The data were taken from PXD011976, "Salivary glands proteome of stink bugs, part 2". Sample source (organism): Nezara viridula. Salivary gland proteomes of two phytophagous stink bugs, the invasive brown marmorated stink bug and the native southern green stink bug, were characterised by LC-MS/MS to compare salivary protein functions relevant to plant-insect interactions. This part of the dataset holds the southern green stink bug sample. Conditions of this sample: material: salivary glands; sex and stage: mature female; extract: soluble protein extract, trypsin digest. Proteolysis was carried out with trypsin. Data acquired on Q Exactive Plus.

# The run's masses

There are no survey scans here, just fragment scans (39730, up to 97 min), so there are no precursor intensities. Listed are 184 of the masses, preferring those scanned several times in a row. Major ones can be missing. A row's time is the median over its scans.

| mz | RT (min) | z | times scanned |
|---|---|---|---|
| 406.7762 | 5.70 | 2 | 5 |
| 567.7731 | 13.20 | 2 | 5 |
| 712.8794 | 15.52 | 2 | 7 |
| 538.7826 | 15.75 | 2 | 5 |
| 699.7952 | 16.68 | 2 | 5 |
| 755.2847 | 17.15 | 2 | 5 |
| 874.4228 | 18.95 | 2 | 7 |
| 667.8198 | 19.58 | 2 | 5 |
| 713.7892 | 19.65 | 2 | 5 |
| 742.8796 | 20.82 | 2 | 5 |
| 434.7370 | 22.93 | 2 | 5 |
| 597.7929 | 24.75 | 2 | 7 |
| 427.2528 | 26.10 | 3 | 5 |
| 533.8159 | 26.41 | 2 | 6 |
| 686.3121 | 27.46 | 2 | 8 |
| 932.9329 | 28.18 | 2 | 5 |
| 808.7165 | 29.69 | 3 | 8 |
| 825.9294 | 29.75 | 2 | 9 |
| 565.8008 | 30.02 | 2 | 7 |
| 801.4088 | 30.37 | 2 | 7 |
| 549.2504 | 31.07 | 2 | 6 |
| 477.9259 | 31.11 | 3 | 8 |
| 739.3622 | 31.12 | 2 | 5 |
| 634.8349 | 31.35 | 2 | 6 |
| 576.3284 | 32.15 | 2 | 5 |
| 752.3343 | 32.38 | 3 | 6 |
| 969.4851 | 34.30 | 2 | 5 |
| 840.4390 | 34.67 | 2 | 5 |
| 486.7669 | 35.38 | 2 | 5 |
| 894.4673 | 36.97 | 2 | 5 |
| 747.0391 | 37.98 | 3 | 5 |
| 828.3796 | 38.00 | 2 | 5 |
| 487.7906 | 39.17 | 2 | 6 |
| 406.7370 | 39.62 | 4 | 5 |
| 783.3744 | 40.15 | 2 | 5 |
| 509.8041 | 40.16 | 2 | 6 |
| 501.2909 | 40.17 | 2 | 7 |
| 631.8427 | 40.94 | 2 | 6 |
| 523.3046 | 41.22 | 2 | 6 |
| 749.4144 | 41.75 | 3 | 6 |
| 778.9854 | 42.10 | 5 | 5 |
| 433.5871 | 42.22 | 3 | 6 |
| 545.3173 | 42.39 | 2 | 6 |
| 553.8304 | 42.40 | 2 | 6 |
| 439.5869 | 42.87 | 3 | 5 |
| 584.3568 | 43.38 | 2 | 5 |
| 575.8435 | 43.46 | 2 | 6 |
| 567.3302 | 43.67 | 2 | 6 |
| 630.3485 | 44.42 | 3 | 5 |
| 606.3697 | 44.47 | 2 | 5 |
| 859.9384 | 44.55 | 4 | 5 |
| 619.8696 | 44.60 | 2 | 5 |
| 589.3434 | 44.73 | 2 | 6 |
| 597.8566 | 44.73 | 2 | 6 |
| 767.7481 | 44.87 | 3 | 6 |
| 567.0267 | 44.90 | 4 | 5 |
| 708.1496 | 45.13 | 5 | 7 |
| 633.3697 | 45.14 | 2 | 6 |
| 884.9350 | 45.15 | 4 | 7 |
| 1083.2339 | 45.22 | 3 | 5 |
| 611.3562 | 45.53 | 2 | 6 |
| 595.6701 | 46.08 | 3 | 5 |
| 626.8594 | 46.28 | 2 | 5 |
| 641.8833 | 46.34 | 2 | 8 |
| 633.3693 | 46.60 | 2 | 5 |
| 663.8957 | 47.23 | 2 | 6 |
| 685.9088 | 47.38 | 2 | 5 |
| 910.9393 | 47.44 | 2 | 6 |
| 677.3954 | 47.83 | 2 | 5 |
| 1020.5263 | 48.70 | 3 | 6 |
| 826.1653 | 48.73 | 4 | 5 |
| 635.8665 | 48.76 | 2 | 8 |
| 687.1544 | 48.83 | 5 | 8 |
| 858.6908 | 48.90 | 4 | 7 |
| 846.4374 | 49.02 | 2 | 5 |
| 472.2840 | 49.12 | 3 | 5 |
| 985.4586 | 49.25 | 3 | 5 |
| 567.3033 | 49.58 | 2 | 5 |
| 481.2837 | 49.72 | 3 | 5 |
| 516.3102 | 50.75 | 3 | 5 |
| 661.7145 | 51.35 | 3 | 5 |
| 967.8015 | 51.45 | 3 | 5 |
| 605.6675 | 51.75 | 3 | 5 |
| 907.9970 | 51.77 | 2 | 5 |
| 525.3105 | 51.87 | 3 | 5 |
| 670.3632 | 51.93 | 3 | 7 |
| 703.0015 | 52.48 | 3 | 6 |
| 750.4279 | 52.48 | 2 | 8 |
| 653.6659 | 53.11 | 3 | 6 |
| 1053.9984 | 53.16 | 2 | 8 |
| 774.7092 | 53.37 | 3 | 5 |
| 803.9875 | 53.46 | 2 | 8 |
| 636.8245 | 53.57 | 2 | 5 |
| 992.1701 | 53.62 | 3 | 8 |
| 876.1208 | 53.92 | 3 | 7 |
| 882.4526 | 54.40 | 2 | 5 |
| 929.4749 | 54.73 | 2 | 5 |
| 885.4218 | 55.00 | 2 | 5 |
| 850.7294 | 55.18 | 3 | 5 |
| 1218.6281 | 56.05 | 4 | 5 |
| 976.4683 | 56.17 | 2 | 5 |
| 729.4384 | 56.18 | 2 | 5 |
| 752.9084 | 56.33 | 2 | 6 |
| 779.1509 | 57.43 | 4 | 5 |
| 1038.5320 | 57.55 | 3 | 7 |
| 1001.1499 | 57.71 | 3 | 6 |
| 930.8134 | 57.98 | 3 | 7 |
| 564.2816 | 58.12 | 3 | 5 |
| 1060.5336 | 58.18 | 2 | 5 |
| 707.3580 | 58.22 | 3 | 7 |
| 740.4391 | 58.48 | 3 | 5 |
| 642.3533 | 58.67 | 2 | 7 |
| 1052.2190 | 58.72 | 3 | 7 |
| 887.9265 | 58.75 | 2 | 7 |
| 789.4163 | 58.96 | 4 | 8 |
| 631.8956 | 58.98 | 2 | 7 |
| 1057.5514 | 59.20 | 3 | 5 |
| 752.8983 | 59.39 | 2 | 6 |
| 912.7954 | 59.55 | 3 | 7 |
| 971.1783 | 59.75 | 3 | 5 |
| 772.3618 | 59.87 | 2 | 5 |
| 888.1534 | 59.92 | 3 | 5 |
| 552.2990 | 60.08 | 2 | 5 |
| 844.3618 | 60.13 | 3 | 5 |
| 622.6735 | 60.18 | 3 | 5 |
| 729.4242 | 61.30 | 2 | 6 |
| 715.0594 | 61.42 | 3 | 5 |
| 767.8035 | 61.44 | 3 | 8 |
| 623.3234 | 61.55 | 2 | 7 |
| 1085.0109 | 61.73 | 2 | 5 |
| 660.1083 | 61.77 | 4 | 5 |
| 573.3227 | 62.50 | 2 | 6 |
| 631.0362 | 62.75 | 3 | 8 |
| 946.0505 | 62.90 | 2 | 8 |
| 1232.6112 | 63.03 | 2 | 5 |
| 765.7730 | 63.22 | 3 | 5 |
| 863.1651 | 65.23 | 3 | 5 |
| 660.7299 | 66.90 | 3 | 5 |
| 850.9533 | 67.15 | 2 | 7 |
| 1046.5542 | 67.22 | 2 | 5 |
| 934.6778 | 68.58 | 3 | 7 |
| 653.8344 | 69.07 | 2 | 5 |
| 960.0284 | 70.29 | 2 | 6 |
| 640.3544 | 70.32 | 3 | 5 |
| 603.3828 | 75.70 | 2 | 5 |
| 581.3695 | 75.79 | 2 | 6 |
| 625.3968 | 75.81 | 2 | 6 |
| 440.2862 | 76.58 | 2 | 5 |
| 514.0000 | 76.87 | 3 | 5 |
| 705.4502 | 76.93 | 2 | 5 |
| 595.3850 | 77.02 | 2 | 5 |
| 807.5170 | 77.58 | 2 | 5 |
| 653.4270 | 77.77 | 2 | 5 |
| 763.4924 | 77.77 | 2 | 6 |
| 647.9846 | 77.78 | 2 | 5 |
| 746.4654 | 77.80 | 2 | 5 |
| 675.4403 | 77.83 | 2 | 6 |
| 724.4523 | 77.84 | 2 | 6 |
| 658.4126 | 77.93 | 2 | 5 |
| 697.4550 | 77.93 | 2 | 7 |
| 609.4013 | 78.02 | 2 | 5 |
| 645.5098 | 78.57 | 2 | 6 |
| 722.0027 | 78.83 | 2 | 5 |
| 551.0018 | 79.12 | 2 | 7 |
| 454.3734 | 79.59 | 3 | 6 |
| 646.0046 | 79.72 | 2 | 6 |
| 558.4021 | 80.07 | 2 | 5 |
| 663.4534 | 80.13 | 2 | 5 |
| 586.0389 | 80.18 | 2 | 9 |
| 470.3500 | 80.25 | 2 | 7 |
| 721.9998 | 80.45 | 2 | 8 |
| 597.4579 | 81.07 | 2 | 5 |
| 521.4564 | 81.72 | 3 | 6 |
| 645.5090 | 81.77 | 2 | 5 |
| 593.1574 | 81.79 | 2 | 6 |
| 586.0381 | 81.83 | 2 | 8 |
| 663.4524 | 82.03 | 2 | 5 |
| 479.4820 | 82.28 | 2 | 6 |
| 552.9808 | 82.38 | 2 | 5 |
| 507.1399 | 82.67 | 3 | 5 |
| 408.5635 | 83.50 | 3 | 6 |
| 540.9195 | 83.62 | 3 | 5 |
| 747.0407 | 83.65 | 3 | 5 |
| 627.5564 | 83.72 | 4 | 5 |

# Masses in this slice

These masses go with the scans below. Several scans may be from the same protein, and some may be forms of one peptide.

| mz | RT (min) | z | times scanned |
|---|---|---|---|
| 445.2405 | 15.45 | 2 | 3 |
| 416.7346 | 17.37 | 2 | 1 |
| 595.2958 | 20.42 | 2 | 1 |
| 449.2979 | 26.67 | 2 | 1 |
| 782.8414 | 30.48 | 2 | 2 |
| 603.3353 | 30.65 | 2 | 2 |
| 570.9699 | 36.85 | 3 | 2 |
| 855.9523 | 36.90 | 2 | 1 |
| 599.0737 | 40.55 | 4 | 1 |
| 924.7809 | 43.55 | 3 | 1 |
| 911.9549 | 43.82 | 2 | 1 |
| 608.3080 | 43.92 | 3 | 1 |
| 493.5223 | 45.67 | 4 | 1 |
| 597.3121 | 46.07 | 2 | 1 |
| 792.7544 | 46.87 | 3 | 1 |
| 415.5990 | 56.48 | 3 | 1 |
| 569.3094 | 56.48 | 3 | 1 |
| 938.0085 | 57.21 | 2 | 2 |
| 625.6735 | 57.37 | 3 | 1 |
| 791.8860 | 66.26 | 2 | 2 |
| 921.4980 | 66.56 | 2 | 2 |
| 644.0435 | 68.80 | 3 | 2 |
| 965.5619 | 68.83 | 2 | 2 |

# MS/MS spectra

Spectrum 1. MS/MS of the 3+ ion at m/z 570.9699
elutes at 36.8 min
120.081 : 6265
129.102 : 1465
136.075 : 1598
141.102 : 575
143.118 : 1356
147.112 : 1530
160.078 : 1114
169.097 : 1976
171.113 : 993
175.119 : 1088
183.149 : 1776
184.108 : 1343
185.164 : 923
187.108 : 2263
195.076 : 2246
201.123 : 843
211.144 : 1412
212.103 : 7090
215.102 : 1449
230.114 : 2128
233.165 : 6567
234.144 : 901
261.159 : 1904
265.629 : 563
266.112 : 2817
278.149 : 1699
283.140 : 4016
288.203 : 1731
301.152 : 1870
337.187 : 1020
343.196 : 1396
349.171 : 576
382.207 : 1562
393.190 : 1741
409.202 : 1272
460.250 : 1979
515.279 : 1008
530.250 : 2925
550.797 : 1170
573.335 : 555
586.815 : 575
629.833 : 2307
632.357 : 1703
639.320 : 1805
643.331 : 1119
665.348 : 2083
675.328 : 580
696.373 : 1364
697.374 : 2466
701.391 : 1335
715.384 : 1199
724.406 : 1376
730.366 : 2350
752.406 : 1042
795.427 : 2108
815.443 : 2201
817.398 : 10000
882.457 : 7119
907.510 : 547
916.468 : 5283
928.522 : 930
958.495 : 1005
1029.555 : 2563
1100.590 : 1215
Top candidate: NPAVASAALVSSLHMSR, very high, 99%
Labelled peaks: 141.10 (internal PA-CO) | 143.12 (internal AV-CO) | 169.10 (internal PA) | 171.11 (internal AV) | 175.12 (y1+) | 184.11 (a2+) | 187.11 (internal VS) | 195.08 (b2-NH3+) | 201.12 (internal SL) | 212.10 (b2+) | 230.11 (internal ASA) | 265.63 (y4++) | 266.11 (b3-NH3+) | 283.14 (b3+) | 301.15 (internal ASAA) | 343.20 (internal SAAL) | 382.21 (b4+) | 393.19 (y3+) | 409.20 (y7++) | 515.28 (y9++) | 530.25 (y4+) | 550.80 (y10++) | 629.83 (y12++) | 643.33 (y5+) | 665.35 (y13++) | 730.37 (y6+) | 795.43 (b9+) | 817.40 (y7+) | 916.47 (y8+) | 1029.56 (y9+) | 1100.59 (y10+)

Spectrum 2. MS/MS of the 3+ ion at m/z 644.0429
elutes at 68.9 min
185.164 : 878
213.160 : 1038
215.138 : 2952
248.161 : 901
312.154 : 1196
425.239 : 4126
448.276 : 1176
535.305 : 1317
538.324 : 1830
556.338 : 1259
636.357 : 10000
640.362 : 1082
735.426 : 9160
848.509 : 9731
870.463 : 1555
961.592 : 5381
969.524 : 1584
Top candidate: ELSLIAQDVIIVTSSLTK, very high, 99%
Labelled peaks: 185.16 (internal VI-CO) | 213.16 (internal VI) | 215.14 (a2+) | 248.16 (y2+) | 312.15 (b3-H2O+) | 425.24 (b4-H2O+) | 448.28 (y4+) | 535.31 (y5+) | 538.32 (b5-H2O+) | 556.34 (b5+) | 636.36 (y6+) | 735.43 (y7+) | 848.51 (y8+) | 870.46 (b8+) | 961.59 (y9+) | 969.52 (b9+)

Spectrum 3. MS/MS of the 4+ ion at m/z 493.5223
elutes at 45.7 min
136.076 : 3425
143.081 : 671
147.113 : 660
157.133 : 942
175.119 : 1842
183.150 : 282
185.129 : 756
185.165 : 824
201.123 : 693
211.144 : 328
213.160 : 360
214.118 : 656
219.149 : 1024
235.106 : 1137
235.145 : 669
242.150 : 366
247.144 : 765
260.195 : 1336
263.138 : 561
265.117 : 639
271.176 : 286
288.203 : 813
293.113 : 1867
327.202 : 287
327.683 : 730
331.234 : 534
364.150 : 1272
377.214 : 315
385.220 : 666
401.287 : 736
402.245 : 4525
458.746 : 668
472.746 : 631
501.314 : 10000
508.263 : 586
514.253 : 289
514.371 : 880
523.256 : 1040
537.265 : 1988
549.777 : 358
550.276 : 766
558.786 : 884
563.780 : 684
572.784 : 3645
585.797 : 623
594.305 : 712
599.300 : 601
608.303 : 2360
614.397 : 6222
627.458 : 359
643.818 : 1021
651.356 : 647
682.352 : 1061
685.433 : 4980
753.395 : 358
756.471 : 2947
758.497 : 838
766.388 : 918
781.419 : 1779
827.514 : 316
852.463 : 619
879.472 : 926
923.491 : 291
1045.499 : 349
Top candidate: HKSETVVYEAAAALVNLR, very high, 99%
Labelled peaks: 136.08 (Imm-Y) | 143.08 (internal AA) | 157.13 (internal AL-CO) | 175.12 (y1+) | 185.13 (internal AL) | 185.17 (internal LV-CO) | 201.12 (internal TV) | 213.16 (internal LV) | 214.12 (internal VN) | 235.15 (internal VY-CO) | 263.14 (internal VY) | 265.12 (internal YE-CO) | 271.18 (y2-NH3+) | 288.20 (y2+) | 293.11 (internal YE) | 327.20 (internal LVN) | 364.15 (internal YEA) | 385.22 (y3-NH3+) | 402.25 (y3+) | 472.75 (b8++) | 501.31 (y4+) | 537.27 (b9++) | 563.78 (b10-H2O++) | 572.78 (b10++) | 599.30 (b11-H2O++) | 608.30 (b11++) | 614.40 (y5+) | 643.82 (b12++) | 682.35 (b6+) | 685.43 (y6+) | 756.47 (y7+) | 781.42 (b7+) | 827.51 (y8+)

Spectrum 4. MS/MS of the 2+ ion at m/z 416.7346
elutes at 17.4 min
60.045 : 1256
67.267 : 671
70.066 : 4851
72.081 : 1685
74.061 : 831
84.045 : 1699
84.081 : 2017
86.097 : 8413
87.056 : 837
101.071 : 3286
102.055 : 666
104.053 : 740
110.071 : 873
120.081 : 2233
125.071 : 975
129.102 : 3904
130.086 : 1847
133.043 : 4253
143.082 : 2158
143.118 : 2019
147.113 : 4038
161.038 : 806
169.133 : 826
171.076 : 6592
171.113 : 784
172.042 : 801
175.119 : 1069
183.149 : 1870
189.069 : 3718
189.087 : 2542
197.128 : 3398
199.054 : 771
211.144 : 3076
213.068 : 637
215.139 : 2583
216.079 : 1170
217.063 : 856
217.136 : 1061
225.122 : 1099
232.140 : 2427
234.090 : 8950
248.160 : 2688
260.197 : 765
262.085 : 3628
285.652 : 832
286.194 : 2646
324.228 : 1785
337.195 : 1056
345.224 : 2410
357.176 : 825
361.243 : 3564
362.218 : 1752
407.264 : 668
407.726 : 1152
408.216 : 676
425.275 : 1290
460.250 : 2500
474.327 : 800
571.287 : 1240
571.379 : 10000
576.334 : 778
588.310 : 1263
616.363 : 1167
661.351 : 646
Top candidate: C(cam)TPILTK, very high, 99%
Labelled peaks: 70.07 (Imm-P) | 74.06 (Imm-T) | 84.08 (Imm-K-NH3) | 86.10 (Imm-L/I) | 129.10 (y1-H2O+) | 130.09 (y1-NH3+) | 133.04 (a1+) | 147.11 (y1+) | 183.15 (internal PI-CO) | 197.13 (internal LT-H2O) | 211.14 (internal PI) | 215.14 (internal LT) | 234.09 (a2+) | 248.16 (y2+) | 262.09 (b2+) | 286.19 (y5++) | 324.23 (internal PIL) | 361.24 (y3+) | 407.73 (precursor-H2O++) | 408.22 (precursor-NH3++) | 425.28 (internal TPIL) | 474.33 (y4+) | 571.38 (y5+)

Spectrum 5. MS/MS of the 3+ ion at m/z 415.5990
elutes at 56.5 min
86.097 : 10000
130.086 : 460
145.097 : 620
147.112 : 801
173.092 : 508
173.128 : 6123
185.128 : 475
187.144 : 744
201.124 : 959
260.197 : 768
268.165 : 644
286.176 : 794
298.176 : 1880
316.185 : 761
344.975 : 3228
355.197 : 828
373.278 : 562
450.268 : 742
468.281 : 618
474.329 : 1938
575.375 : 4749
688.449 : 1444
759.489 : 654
Top candidate: SIATLAITTLLK, very high, 99%
Labelled peaks: 86.10 (Imm-L/I) | 130.09 (y1-NH3+) | 145.10 (internal AT-CO) | 147.11 (y1+) | 173.09 (internal AT) | 173.13 (a2+) | 185.13 (internal IA) | 187.14 (y3++) | 201.12 (b2+) | 260.20 (y2+) | 268.17 (internal IAT-H2O) | 286.18 (internal IAT) | 298.18 (internal ITT-H2O) | 316.19 (internal ITT) | 355.20 (b4-H2O+) | 373.28 (y3+) | 468.28 (b5-H2O+) | 474.33 (y4+) | 575.38 (y5+) | 688.45 (y6+) | 759.49 (y7+)

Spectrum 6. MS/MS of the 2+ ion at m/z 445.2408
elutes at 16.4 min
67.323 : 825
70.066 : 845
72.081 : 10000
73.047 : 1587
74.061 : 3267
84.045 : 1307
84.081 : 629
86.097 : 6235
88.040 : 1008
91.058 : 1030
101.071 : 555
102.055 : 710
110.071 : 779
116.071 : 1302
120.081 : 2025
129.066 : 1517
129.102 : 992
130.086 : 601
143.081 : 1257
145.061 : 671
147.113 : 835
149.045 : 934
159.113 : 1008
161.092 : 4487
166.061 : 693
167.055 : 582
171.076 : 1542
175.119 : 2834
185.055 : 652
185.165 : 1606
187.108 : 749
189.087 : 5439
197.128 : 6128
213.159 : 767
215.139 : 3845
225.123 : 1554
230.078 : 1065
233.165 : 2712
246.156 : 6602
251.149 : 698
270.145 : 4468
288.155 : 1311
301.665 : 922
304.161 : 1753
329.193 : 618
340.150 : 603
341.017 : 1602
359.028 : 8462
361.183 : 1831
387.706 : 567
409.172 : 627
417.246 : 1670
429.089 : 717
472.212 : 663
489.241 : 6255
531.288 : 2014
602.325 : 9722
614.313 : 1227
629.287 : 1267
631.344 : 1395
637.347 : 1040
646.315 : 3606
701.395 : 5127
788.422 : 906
Top candidate: TSVLQDAR, very high, 99%
Labelled peaks: 72.08 (Imm-V) | 74.06 (a1+) | 84.05 (Imm-Q-NH3) | 86.10 (Imm-L/I) | 88.04 (Imm-D) | 101.07 (Imm-Q) | 159.11 (internal SV-CO) | 161.09 (a2+) | 171.08 (b2-H2O+) | 175.12 (y1+) | 185.17 (internal VL-CO) | 187.11 (internal SV) | 189.09 (b2+) | 213.16 (internal VL) | 246.16 (y2+) | 270.15 (b3-H2O+) | 288.16 (b3+) | 301.67 (y5++) | 361.18 (y3+) | 472.21 (y4-NH3+) | 489.24 (y4+) | 602.33 (y5+) | 701.40 (y6+) | 788.42 (y7+)

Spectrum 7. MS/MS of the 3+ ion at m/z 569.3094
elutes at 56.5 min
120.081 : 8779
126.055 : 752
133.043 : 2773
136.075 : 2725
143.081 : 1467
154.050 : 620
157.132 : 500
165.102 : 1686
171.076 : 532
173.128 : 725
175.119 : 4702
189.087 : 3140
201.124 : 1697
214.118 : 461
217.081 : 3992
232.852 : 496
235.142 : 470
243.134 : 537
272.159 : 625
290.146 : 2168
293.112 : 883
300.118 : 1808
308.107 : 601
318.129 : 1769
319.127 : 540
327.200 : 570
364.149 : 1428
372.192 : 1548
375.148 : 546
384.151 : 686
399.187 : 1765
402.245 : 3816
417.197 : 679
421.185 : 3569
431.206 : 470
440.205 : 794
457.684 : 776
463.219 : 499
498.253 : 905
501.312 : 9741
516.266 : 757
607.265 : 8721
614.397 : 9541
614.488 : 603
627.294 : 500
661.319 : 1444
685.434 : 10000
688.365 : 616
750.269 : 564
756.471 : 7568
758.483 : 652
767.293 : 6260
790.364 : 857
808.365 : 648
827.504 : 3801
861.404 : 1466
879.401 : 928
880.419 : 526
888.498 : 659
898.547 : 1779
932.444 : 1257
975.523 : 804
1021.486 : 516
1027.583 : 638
Against scan 3, this peptide measures about 265.15 Da lighter. Recurring here: that scan's y1+, y3+, y4+, y5+, y6+, y7+ and y8+. Shifted by that mass: that scan's b6+ to 417.20 (b4+ here), b7+ to 516.27 (b5+ here).
Top candidate: SETVVYEAAAALVNLR, very high, 99%
Labelled peaks: 136.08 (Imm-Y) | 143.08 (internal AA) | 173.13 (internal TV-CO) | 175.12 (y1+) | 189.09 (a2+) | 201.12 (internal TV) | 214.12 (internal VN) | 217.08 (b2+) | 293.11 (internal YE) | 300.12 (b3-H2O+) | 318.13 (b3+) | 327.20 (internal LVN) | 364.15 (internal YEA) | 399.19 (b4-H2O+) | 402.25 (y3+) | 417.20 (b4+) | 463.22 (internal VYEA) | 498.25 (b5-H2O+) | 501.31 (y4+) | 516.27 (b5+) | 614.40 (y5+) | 661.32 (b6-H2O+) | 685.43 (y6+) | 756.47 (y7+) | 790.36 (b7-H2O+) | 808.37 (b7+) | 827.50 (y8+) | 861.40 (b8-H2O+) | 879.40 (b8+) | 898.55 (y9+) | 1021.49 (b10+) | 1027.58 (y10+)

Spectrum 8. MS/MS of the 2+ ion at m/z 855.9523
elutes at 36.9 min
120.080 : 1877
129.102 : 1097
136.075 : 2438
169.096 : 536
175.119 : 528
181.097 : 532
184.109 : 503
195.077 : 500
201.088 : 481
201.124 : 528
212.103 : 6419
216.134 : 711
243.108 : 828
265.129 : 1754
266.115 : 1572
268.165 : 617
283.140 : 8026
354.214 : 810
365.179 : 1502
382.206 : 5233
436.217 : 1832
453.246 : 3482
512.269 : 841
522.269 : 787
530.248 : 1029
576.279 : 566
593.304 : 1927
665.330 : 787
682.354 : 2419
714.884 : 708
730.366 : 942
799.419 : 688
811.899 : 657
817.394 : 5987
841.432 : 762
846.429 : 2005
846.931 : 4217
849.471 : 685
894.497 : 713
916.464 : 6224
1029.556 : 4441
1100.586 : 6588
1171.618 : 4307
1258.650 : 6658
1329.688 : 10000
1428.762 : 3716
The same neutral mass as scan 1, at another charge and at about the same time. Shared peaks include that scan's b4+, y1+, y4+, y6+, y7+, y8+, y9+ and y10+.
Top candidate: NPAVASAALVSSLHMSR, very high, 99%
Labelled peaks: 169.10 (internal PA) | 175.12 (y1+) | 184.11 (a2+) | 195.08 (b2-NH3+) | 201.12 (internal SL) | 212.10 (b2+) | 265.13 (b3-H2O+) | 266.12 (b3-NH3+) | 268.17 (internal PAV) | 283.14 (b3+) | 354.21 (a4+) | 365.18 (b4-NH3+) | 382.21 (b4+) | 436.22 (b5-NH3+) | 453.25 (b5+) | 522.27 (b6-H2O+) | 530.25 (y4+) | 593.30 (b7-H2O+) | 665.33 (b8-NH3+) | 682.35 (b8+) | 714.88 (y14++) | 730.37 (y6+) | 817.39 (y7+) | 894.50 (b10+) | 916.46 (y8+) | 1029.56 (y9+) | 1100.59 (y10+) | 1171.62 (y11+) | 1258.65 (y12+) | 1329.69 (y13+) | 1428.76 (y14+)

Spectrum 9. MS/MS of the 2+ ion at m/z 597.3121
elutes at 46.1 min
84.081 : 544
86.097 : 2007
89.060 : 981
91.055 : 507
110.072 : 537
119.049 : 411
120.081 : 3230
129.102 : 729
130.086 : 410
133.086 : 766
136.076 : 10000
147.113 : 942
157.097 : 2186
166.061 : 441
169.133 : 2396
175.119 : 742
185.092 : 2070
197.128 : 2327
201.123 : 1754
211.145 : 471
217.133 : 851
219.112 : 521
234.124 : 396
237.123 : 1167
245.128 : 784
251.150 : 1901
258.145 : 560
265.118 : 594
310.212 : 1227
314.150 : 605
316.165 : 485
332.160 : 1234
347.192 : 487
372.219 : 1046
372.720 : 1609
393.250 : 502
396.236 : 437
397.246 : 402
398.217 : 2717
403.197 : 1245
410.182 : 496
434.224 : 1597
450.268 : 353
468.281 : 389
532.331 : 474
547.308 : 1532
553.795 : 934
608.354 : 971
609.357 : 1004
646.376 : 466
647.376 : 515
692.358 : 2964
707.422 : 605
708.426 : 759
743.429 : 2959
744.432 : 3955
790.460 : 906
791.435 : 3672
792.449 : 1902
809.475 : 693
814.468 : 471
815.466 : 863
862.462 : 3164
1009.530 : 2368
Top candidate: SPFAVC(cam)MLIR, very high, 99%
Labelled peaks: 86.10 (Imm-L/I) | 120.08 (Imm-F) | 157.10 (a2+) | 175.12 (y1+) | 185.09 (b2+) | 314.15 (b3-H2O+) | 316.17 (internal PFA) | 332.16 (b3+) | 403.20 (b4+) | 532.33 (y4+) | 553.80 (y9++) | 692.36 (y5+) | 862.46 (y7+) | 1009.53 (y8+)

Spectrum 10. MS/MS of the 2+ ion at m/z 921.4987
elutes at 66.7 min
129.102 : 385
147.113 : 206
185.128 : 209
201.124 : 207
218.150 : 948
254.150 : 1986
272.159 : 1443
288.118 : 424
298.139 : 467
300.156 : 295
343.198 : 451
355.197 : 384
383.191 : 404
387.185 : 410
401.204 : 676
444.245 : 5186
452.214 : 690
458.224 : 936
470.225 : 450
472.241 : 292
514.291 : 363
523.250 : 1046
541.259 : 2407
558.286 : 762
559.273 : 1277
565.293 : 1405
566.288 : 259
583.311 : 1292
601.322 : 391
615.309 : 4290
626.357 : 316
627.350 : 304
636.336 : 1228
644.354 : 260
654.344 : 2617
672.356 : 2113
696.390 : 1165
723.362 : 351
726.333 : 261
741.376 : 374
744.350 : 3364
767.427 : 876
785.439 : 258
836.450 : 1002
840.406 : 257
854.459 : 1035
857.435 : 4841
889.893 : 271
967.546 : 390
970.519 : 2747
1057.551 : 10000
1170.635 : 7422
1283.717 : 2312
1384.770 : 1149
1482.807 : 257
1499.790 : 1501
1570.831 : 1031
Top candidate: ASIADTLISLIEGNPEAK, very high, 99%
Labelled peaks: 129.10 (y1-H2O+) | 147.11 (y1+) | 185.13 (internal IA) | 201.12 (y2-NH3+) | 218.15 (y2+) | 254.15 (b3-H2O+) | 272.16 (b3+) | 288.12 (internal ADT) | 298.14 (internal PEA) | 300.16 (internal IAD) | 343.20 (b4+) | 387.19 (internal SIAD) | 401.20 (internal IADT) | 444.25 (y4+) | 458.22 (b5+) | 541.26 (b6-H2O+) | 558.29 (y5+) | 559.27 (b6+) | 615.31 (y6+) | 654.34 (b7-H2O+) | 672.36 (b7+) | 744.35 (y7+) | 767.43 (b8-H2O+) | 785.44 (b8+) | 840.41 (y8-NH3+) | 854.46 (b9-H2O+) | 857.44 (y8+) | 967.55 (b10-H2O+) | 970.52 (y9+) | 1057.55 (y10+) | 1170.64 (y11+) | 1283.72 (y12+) | 1384.77 (y13+) | 1499.79 (y14+) | 1570.83 (y15+)

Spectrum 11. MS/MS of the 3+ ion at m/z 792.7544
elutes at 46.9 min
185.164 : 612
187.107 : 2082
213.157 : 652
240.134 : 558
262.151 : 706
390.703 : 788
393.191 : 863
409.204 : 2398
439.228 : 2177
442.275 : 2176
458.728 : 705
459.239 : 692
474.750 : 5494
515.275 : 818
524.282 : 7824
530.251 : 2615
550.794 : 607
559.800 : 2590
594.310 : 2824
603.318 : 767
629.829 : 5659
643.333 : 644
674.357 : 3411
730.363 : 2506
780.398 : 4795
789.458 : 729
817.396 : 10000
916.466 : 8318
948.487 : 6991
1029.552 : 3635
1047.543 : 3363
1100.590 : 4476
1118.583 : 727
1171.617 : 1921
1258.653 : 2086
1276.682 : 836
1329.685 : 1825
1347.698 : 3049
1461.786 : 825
Relative to scan 8, the neutral mass is about 665.35 Da heavier. Shared peaks include that scan's y6+, y7+, y8+, y9+, y10+, y11+, y12+ and y13+. Shifted by that mass: scan 8's b3+ to 948.49 (b9+ here), b4+ to 1047.54 (b10+ here), b5+ to 1118.58 (b11+ here), b8+ to 1347.70 (b14+ here).
Top candidate: (pyro)-QAIVDRNPAVASAALVSSLHMSR, very high, 98%
Labelled peaks: 185.16 (internal IV-CO) | 187.11 (internal VS) | 213.16 (internal IV) | 262.15 (y2+) | 390.70 (b7++) | 393.19 (y3+) | 409.20 (y7++) | 439.23 (b8++) | 458.73 (y8++) | 474.75 (b9++) | 515.28 (y9++) | 524.28 (b10++) | 530.25 (y4+) | 550.79 (y10++) | 559.80 (b11++) | 594.31 (b12-H2O++) | 603.32 (b12++) | 629.83 (y12++) | 643.33 (y5+) | 674.36 (b14++) | 730.36 (y6+) | 780.40 (b7+) | 817.40 (y7+) | 916.47 (y8+) | 948.49 (b9+) | 1029.55 (y9+) | 1047.54 (b10+) | 1100.59 (y10+) | 1118.58 (b11+) | 1171.62 (y11+) | 1258.65 (y12+) | 1276.68 (b13+) | 1329.69 (y13+) | 1347.70 (b14+)

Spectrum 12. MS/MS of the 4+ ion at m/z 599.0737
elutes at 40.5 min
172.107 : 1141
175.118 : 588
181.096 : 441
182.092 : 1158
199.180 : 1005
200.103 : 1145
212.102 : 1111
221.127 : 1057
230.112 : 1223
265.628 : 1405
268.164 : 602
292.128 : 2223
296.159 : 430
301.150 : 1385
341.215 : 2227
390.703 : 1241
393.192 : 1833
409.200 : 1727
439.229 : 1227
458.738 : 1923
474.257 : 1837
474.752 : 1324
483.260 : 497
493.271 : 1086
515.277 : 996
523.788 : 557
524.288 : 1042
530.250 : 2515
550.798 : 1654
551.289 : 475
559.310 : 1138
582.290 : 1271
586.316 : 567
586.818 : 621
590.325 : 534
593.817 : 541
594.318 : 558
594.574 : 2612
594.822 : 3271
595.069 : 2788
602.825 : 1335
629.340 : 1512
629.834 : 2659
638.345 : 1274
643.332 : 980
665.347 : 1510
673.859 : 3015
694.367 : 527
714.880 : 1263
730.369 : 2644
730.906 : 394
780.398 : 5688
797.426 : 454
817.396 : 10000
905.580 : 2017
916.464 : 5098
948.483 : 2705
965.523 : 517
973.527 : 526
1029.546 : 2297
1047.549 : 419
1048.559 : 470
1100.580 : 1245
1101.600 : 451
Compared with scan 11, the neutral mass is about 17.02 Da heavier. The peaks in common include that scan's y7++, y8+, y8++, y9+, y9++, y10+, y10++ and y12++. Moved by the same mass, divided by the ion's charge: scan 11's b7+ to 797.43, b9+ to 965.52, b9++ to 483.26.
Top candidate: QAIVDRNPAVASAALVSSLHMSR, very high, 99%
Labelled peaks: 172.11 (a2+) | 175.12 (y1+) | 182.09 (b2-H2O+) | 200.10 (b2+) | 212.10 (internal NP) | 230.11 (internal ASA) | 265.63 (y4++) | 268.16 (internal PAV) | 296.16 (b3-NH3+) | 301.15 (internal ASAA) | 390.70 (b7-NH3++) | 393.19 (y3+) | 409.20 (y7++) | 439.23 (b8-NH3++) | 458.74 (y8++) | 474.26 (b9-H2O++) | 474.75 (b9-NH3++) | 483.26 (b9++) | 515.28 (y9++) | 523.79 (b10-H2O++) | 524.29 (b10-NH3++) | 530.25 (y4+) | 550.80 (y10++) | 559.31 (b11-H2O++) | 586.32 (y11++) | 586.82 (y11++ M+1) | 594.57 (precursor-H2O++++) | 594.82 (precursor-NH3++++) | 595.07 (precursor-NH3++++ M+1) | 602.83 (b12-H2O++) | 629.83 (y12++) | 638.35 (b13-H2O++) | 643.33 (y5+) | 665.35 (y13++) | 673.86 (b14-H2O++) | 694.37 (y20+++) | 714.88 (y14++) | 730.37 (y6+) | 780.40 (b7-NH3+) | 797.43 (b7+) | 817.40 (y7+) | 916.46 (y8+) | 948.48 (b9-NH3+) | 965.52 (b9+) | 1029.55 (y9+) | 1047.55 (b10-NH3+) | 1048.56 (b10-NH3+ M+1) | 1100.58 (y10+)

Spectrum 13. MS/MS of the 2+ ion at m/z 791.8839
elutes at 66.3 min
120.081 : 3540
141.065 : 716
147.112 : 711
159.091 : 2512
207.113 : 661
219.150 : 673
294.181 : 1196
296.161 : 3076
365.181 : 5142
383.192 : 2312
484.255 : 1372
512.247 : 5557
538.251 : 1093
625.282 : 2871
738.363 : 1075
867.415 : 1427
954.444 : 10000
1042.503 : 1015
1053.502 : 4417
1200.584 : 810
Top candidate: (pyro)-QIASFVSEISDEFK, very high, 99%
Labelled peaks: 120.08 (Imm-F) | 147.11 (y1+) | 207.11 (b2-H2O+) | 294.18 (y2+) | 296.16 (b3+) | 365.18 (b4-H2O+) | 383.19 (b4+) | 512.25 (b5-H2O+) | 538.25 (y4+) | 625.28 (y5+) | 738.36 (y6+) | 867.42 (y7+) | 954.44 (y8+) | 1053.50 (y9+) | 1200.58 (y10+)

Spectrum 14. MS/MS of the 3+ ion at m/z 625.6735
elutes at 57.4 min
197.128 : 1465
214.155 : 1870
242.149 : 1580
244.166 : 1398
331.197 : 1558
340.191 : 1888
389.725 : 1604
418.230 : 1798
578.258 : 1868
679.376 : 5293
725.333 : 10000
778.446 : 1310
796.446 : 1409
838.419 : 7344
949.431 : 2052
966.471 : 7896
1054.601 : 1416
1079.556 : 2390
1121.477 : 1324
Top candidate: QITPAVSVLQLFC(cam)SSPK, very high, 99%
Labelled peaks: 214.16 (a2+) | 242.15 (b2+) | 244.17 (y2+) | 331.20 (y3+) | 418.23 (y4+) | 578.26 (y5+) | 679.38 (b7-H2O+) | 725.33 (y6+) | 778.45 (b8-H2O+) | 796.45 (b8+) | 838.42 (y7+) | 966.47 (y8+) | 1079.56 (y9+)

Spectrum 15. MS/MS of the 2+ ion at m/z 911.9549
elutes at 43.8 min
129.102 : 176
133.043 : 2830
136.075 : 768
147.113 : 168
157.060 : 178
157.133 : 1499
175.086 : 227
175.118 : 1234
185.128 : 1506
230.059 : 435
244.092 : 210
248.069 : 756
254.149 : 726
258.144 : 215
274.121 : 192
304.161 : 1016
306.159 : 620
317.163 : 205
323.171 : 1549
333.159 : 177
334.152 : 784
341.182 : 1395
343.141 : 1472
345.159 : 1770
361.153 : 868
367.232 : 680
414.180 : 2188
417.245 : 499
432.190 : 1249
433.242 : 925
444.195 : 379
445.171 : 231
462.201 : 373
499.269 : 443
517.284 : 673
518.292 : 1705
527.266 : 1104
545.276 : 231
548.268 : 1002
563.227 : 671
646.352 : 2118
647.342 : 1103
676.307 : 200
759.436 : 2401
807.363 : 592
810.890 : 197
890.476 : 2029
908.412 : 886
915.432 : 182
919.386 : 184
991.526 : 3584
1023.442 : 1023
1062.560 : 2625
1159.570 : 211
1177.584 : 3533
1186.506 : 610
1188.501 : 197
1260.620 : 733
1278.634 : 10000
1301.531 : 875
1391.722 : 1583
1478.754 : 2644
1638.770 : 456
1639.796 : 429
Top candidate: ALC(cam)SITDATMLQTIER, very high, 99%
Labelled peaks: 133.04 (Imm-C(cam)) | 157.13 (a2+) | 175.12 (y1+) | 185.13 (b2+) | 230.06 (internal C(cam)S-H2O) | 248.07 (internal C(cam)S) | 274.12 (internal LC(cam)) | 304.16 (y2+) | 317.16 (a3+) | 343.14 (internal LC(cam)S-H2O) | 345.16 (b3+) | 361.15 (internal LC(cam)S) | 414.18 (b4-H2O+) | 417.25 (y3+) | 432.19 (b4+) | 462.20 (internal C(cam)SIT) | 517.28 (a5+) | 518.29 (y4+) | 527.27 (b5-H2O+) | 545.28 (b5+) | 646.35 (y5+) | 759.44 (y6+) | 810.89 (y14-H2O++) | 890.48 (y7+) | 915.43 (b9-H2O+) | 991.53 (y8+) | 1062.56 (y9+) | 1177.58 (y10+) | 1260.62 (y11-H2O+) | 1278.63 (y11+) | 1391.72 (y12+) | 1478.75 (y13+) | 1638.77 (y14+)
Likely also present: FWNDIQDAINSQDYDTC(cam)VDSAQK (3+, m/z 911.73): 147.11 (y1+) | 334.15 (b2+) | 433.24 (y4+) | 548.27 (y5+) | 563.23 (b4+) | 676.31 (b5+) | 807.36 (y7+) | 908.41 (y8+) | 1023.44 (y9+) | 1186.51 (y10+) | 1301.53 (y11+)

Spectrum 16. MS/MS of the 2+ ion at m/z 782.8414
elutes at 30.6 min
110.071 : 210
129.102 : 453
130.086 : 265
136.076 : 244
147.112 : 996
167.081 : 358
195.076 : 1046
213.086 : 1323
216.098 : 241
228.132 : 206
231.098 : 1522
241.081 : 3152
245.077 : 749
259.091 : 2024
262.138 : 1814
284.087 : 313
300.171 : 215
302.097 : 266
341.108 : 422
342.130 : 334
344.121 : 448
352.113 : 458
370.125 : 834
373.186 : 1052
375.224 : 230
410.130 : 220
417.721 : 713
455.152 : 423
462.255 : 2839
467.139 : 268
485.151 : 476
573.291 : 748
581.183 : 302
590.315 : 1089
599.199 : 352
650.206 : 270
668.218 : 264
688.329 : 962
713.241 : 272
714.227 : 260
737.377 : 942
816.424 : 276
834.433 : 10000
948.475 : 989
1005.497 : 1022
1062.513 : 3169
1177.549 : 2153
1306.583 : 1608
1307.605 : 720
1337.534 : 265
Top candidate: EEEDGGNPFQSLDK, very high, 99%
Labelled peaks: 129.10 (y1-H2O+) | 130.09 (y1-NH3+) | 147.11 (y1+) | 216.10 (internal QS) | 231.10 (a2+) | 241.08 (b2-H2O+) | 245.08 (internal ED) | 259.09 (b2+) | 262.14 (y2+) | 284.09 (internal EDG-H2O) | 302.10 (internal EDG) | 344.12 (internal DGGN) | 370.13 (b3-H2O+) | 373.19 (internal PFQ) | 375.22 (y3+) | 417.72 (y7++) | 462.26 (y4+) | 485.15 (b4-H2O+) | 573.29 (y5-NH3+) | 590.32 (y5+) | 599.20 (b6-H2O+) | 688.33 (internal PFQSLD) | 713.24 (b7-H2O+) | 714.23 (b7-NH3+) | 737.38 (y6+) | 816.42 (y7-H2O+) | 834.43 (y7+) | 948.48 (y8+) | 1005.50 (y9+) | 1062.51 (y10+) | 1177.55 (y11+) | 1306.58 (y12+)

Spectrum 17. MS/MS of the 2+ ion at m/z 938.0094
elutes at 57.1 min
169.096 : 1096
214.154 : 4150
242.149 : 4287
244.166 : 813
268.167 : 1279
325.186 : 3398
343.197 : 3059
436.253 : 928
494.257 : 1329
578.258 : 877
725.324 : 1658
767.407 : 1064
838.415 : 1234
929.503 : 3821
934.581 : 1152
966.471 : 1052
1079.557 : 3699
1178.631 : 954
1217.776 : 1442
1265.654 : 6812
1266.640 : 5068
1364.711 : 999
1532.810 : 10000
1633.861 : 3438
The same neutral mass as scan 14, in a different charge state and at about the same time. Shared peaks include that scan's b2+, y2+, y5+, y6+, y7+, y8+ and y9+.
Top candidate: QITPAVSVLQLFC(cam)SSPK, very high, 99%
Labelled peaks: 169.10 (internal PA) | 214.15 (a2+) | 242.15 (b2+) | 244.17 (y2+) | 268.17 (internal PAV) | 325.19 (b3-H2O+) | 343.20 (b3+) | 494.26 (b5-NH3+) | 578.26 (y5+) | 725.32 (y6+) | 838.42 (y7+) | 929.50 (precursor-NH3++) | 966.47 (y8+) | 1079.56 (y9+) | 1178.63 (y10+) | 1265.65 (y11+) | 1364.71 (y12+) | 1532.81 (y14+) | 1633.86 (y15+)

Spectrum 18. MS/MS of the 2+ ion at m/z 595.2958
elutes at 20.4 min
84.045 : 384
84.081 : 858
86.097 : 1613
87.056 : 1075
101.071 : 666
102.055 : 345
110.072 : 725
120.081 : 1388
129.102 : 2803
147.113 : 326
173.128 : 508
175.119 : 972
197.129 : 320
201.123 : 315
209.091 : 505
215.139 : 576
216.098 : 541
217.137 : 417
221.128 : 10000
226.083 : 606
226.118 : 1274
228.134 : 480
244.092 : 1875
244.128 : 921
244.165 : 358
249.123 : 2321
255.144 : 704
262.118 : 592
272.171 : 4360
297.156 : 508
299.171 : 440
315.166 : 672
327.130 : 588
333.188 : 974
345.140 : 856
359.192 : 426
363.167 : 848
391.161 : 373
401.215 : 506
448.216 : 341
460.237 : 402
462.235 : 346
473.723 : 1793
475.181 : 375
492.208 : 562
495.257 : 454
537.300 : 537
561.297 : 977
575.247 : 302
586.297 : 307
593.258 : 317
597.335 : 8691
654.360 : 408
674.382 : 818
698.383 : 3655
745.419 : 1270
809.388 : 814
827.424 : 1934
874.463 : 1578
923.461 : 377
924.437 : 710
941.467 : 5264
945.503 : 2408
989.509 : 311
Top candidate: TFNETPVEPR, very high, 99%
Labelled peaks: 84.05 (Imm-E-H2O) | 87.06 (Imm-N) | 102.06 (Imm-E) | 120.08 (Imm-F) | 175.12 (y1+) | 197.13 (internal PV) | 216.10 (internal NE-CO) | 221.13 (a2+) | 226.08 (internal NE-H2O) | 244.09 (internal NE) | 249.12 (b2+) | 255.14 (y2-NH3+) | 262.12 (internal FN) | 272.17 (y2+) | 299.17 (y5++) | 327.13 (internal NET-H2O) | 345.14 (internal NET) | 363.17 (b3+) | 391.16 (internal FNE) | 401.22 (y3+) | 462.24 (y8-H2O++) | 475.18 (b4-NH3+) | 492.21 (b4+) | 575.25 (b5-H2O+) | 593.26 (b5+) | 597.34 (y5+) | 698.38 (y6+) | 827.42 (y7+) | 923.46 (y8-H2O+) | 924.44 (y8-NH3+) | 941.47 (y8+)

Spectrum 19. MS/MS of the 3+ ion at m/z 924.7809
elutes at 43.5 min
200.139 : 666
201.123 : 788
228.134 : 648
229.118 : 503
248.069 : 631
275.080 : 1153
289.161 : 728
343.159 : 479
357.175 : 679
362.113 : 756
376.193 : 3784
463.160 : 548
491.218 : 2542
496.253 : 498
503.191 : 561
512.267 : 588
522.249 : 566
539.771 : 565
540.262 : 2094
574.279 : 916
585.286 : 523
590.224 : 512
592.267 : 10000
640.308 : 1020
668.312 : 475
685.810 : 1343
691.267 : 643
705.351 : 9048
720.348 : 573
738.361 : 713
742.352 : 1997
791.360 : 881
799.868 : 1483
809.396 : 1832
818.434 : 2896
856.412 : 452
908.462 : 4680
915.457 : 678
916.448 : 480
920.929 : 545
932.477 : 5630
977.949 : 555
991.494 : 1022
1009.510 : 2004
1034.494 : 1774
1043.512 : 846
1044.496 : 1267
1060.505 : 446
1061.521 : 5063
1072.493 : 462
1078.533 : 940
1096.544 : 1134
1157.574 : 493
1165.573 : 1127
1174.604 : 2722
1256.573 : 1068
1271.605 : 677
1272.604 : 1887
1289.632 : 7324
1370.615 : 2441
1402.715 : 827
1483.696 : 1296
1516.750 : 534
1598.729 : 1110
Top candidate: VAMTHPTAVTSC(cam)NIDLENLITDSNR, very high, 99%
Labelled peaks: 200.14 (internal NI-CO) | 201.12 (internal VT) | 228.13 (internal NI) | 229.12 (internal ID) | 248.07 (internal SC(cam)) | 275.08 (internal C(cam)N) | 289.16 (y2+) | 343.16 (internal NID) | 357.18 (internal LEN) | 362.11 (internal SC(cam)N) | 376.19 (y3+) | 463.16 (internal TSC(cam)N) | 491.22 (y4+) | 496.25 (b10-H2O++) | 503.19 (internal C(cam)NID) | 512.27 (a5+) | 522.25 (b5-H2O+) | 539.77 (b11-H2O++) | 540.26 (b5+) | 592.27 (y5+) | 685.81 (b13++) | 705.35 (y6+) | 720.35 (b7-H2O+) | 738.36 (b7+) | 742.35 (b14++) | 791.36 (b15-NH3++) | 799.87 (b15++) | 809.40 (b8+) | 818.43 (y7+) | 856.41 (b16++) | 908.46 (b9+) | 915.46 (y8-NH3+) | 920.93 (b17++) | 932.48 (y8+) | 977.95 (b18++) | 991.49 (b10-H2O+) | 1009.51 (b10+) | 1034.49 (b19++) | 1043.51 (y9-H2O+) | 1044.50 (y9-NH3+) | 1061.52 (y9+) | 1078.53 (b11-H2O+) | 1096.54 (b11+) | 1157.57 (y10-NH3+) | 1174.60 (y10+) | 1256.57 (b12+) | 1272.60 (y11-NH3+) | 1289.63 (y11+) | 1370.62 (b13+) | 1402.72 (y12+) | 1483.70 (b14+) | 1516.75 (y13+) | 1598.73 (b15+)

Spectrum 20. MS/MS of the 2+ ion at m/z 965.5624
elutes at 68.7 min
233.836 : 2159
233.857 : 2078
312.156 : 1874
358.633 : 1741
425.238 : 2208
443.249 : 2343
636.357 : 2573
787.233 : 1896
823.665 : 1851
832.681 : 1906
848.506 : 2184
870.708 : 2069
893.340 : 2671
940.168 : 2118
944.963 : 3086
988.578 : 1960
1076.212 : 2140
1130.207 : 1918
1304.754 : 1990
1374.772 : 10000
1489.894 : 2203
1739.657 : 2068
Top candidate: ELSLIAQDVIIVTSSLTK, low, 60%
Labelled peaks: 312.16 (b3-H2O+) | 425.24 (b4-H2O+) | 443.25 (b4+) | 636.36 (y6+) | 848.51 (y8+) | 1374.77 (y13+)

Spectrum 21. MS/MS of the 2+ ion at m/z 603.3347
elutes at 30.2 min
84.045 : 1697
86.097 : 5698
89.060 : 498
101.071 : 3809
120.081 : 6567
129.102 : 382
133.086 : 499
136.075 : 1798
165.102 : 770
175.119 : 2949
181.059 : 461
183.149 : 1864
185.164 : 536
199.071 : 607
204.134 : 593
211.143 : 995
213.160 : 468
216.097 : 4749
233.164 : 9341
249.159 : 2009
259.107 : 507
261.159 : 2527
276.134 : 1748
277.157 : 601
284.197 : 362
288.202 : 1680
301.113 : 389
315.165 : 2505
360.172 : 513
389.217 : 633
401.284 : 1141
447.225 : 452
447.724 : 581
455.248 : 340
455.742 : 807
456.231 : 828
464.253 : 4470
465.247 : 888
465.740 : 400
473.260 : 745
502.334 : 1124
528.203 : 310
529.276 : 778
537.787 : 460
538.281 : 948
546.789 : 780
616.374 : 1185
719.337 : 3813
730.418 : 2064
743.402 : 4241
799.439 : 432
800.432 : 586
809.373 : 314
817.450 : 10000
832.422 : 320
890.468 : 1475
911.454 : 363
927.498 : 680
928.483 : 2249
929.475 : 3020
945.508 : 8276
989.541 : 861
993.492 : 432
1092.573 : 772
Top candidate: LFQSNNTLLR, very high, 99%
Labelled peaks: 84.05 (Imm-Q-NH3) | 86.10 (Imm-L/I) | 101.07 (Imm-Q) | 120.08 (Imm-F) | 175.12 (y1+) | 216.10 (internal QS) | 233.16 (a2+) | 261.16 (b2+) | 276.13 (internal FQ) | 288.20 (y2+) | 389.22 (b3+) | 401.28 (y3+) | 464.25 (y8-H2O++) | 473.26 (y8++) | 502.33 (y4+) | 537.79 (y9-H2O++) | 538.28 (y9-NH3++) | 546.79 (y9++) | 616.37 (y5+) | 730.42 (y6+) | 799.44 (y7-H2O+) | 817.45 (y7+) | 927.50 (y8-H2O+) | 928.48 (y8-NH3+) | 945.51 (y8+) | 1092.57 (y9+)

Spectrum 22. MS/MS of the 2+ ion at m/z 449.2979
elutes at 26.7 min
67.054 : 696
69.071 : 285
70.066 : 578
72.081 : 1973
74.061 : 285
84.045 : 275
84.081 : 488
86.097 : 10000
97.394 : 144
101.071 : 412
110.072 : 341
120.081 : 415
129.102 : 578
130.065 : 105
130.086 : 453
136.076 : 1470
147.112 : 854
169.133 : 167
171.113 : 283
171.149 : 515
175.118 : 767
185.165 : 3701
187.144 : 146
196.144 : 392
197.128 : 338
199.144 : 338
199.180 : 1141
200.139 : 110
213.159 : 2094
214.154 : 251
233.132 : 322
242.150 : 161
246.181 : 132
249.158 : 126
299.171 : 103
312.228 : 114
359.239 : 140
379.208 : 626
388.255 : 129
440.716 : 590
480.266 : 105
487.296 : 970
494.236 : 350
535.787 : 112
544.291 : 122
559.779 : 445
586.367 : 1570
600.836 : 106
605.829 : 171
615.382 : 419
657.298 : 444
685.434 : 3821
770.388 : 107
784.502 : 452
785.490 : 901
Top candidate: IVVVQAIR, very high, 99%
Labelled peaks: 72.08 (Imm-V) | 84.05 (Imm-Q-NH3) | 86.10 (Imm-L/I) | 101.07 (Imm-Q) | 171.15 (internal VV-CO) | 175.12 (y1+) | 185.17 (a2+) | 199.14 (internal VV) | 213.16 (b2+) | 299.17 (internal VQA) | 312.23 (b3+) | 359.24 (y3+) | 487.30 (y4+) | 586.37 (y5+) | 685.43 (y6+) | 784.50 (y7+)

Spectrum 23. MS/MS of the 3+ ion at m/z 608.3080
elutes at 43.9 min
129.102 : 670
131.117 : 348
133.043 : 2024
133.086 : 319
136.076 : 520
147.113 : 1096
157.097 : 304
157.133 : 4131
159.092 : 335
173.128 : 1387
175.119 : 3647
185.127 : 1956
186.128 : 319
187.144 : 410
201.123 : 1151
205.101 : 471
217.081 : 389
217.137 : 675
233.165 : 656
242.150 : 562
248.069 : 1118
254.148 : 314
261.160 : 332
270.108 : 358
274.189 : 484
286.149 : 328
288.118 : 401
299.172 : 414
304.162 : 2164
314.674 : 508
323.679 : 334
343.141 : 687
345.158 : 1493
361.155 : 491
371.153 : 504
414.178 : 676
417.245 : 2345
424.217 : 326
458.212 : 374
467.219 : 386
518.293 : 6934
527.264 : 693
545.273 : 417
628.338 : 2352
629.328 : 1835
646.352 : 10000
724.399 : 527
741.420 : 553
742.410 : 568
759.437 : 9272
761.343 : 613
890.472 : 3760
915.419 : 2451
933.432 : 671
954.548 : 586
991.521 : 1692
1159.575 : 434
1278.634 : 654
Same neutral mass as scan 15, in a different charge state and at about the same time. The peaks in common include scan 15's y2+, y3+, y4+, y5+, y6+, y7+, y8+ and y11+.
Top candidate: ALC(cam)SITDATMLQTIER, very high, 99%
Labelled peaks: 133.04 (Imm-C(cam)) | 157.13 (a2+) | 173.13 (internal SI-CO) | 175.12 (y1+) | 185.13 (b2+) | 186.13 (b2+ M+1) | 201.12 (internal SI) | 217.08 (internal TD) | 242.15 (internal LQ) | 248.07 (internal C(cam)S) | 270.11 (internal TDA-H2O) | 286.15 (y2-H2O+) | 288.12 (internal TDA) | 304.16 (y2+) | 314.67 (y5-H2O++) | 323.68 (y5++) | 343.14 (internal LC(cam)S-H2O) | 345.16 (b3+) | 361.16 (internal LC(cam)S) | 414.18 (b4-H2O+) | 417.25 (y3+) | 518.29 (y4+) | 527.26 (b5-H2O+) | 545.27 (b5+) | 628.34 (y5-H2O+) | 629.33 (y5-NH3+) | 646.35 (y5+) | 741.42 (y6-H2O+) | 742.41 (y6-NH3+) | 759.44 (y6+) | 761.34 (b7+) | 890.47 (y7+) | 915.42 (b9-H2O+) | 933.43 (b9+) | 991.52 (y8+) | 1159.58 (y10-H2O+) | 1278.63 (y11+)

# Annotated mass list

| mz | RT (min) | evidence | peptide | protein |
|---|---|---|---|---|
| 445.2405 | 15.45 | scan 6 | TSVLQDAR | Coatomer subunit gamma (A0A9P0HLX3) |
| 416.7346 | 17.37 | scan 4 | C(cam)TPILTK | Coatomer subunit gamma (A0A9P0HLX3) |
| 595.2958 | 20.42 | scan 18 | TFNETPVEPR | Coatomer subunit gamma (A0A9P0HLX3) |
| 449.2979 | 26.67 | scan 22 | IVVVQAIR | Coatomer subunit gamma (A0A9P0HLX3) |
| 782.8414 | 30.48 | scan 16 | EEEDGGNPFQSLDK | Coatomer subunit gamma (A0A9P0HLX3) |
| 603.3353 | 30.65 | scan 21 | LFQSNNTLLR | Coatomer subunit gamma (A0A9P0HLX3) |
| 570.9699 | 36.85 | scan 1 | NPAVASAALVSSLHMSR | Coatomer subunit gamma (A0A9P0HLX3) |
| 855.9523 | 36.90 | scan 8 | NPAVASAALVSSLHMSR | Coatomer subunit gamma (A0A9P0HLX3) |
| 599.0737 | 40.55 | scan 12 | QAIVDRNPAVASAALVSSLHMSR | Coatomer subunit gamma (A0A9P0HLX3) |
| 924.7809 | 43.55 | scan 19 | VAMTHPTAVTSC(cam)NIDLENLITDSNR | Coatomer subunit gamma (A0A9P0HLX3) |
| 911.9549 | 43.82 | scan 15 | ALC(cam)SITDATMLQTIER | Coatomer subunit gamma (A0A9P0HLX3) |
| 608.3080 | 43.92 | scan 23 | ALC(cam)SITDATMLQTIER | Coatomer subunit gamma (A0A9P0HLX3) |
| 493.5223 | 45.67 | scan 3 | HKSETVVYEAAAALVNLR | Coatomer subunit gamma (A0A9P0HLX3) |
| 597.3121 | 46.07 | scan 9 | SPFAVC(cam)MLIR | Coatomer subunit gamma (A0A9P0HLX3) |
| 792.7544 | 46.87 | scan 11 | (pyro)-QAIVDRNPAVASAALVSSLHMSR | Coatomer subunit gamma (A0A9P0HLX3) |
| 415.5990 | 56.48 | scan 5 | SIATLAITTLLK | Coatomer subunit gamma (A0A9P0HLX3) |
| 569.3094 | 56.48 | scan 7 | SETVVYEAAAALVNLR | Coatomer subunit gamma (A0A9P0HLX3) |
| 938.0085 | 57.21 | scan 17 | QITPAVSVLQLFC(cam)SSPK | Coatomer subunit gamma (A0A9P0HLX3) |
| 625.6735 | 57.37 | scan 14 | QITPAVSVLQLFC(cam)SSPK | Coatomer subunit gamma (A0A9P0HLX3) |
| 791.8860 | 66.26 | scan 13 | (pyro)-QIASFVSEISDEFK | Coatomer subunit gamma (A0A9P0HLX3) |
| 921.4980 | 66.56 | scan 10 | ASIADTLISLIEGNPEAK | Coatomer subunit gamma (A0A9P0HLX3) |
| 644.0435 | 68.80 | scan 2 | ELSLIAQDVIIVTSSLTK | Coatomer subunit gamma (A0A9P0HLX3) |
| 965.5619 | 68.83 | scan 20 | ELSLIAQDVIIVTSSLTK (uncertain) | Coatomer subunit gamma (A0A9P0HLX3), if the peptide is right |

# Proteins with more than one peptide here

- Scans 1, 2, 3, 4, 5, 6, 7, 8, 9, 10, 11, 12, 13, 14, 15, 16, 17, 18, 19, 21, 22 and 23: 18 peptides of Coatomer subunit gamma (NEZAVI_LOCUS12748, A0A9P0HLX3). These scans cover residues 9-40, 42-48, 74-83, 92-109, 125-140, 144-166, 223-232, 261-278, 284-300, 314-350, 363-384 and 415-432 of its 878 residues. Scan 20 may belong here too.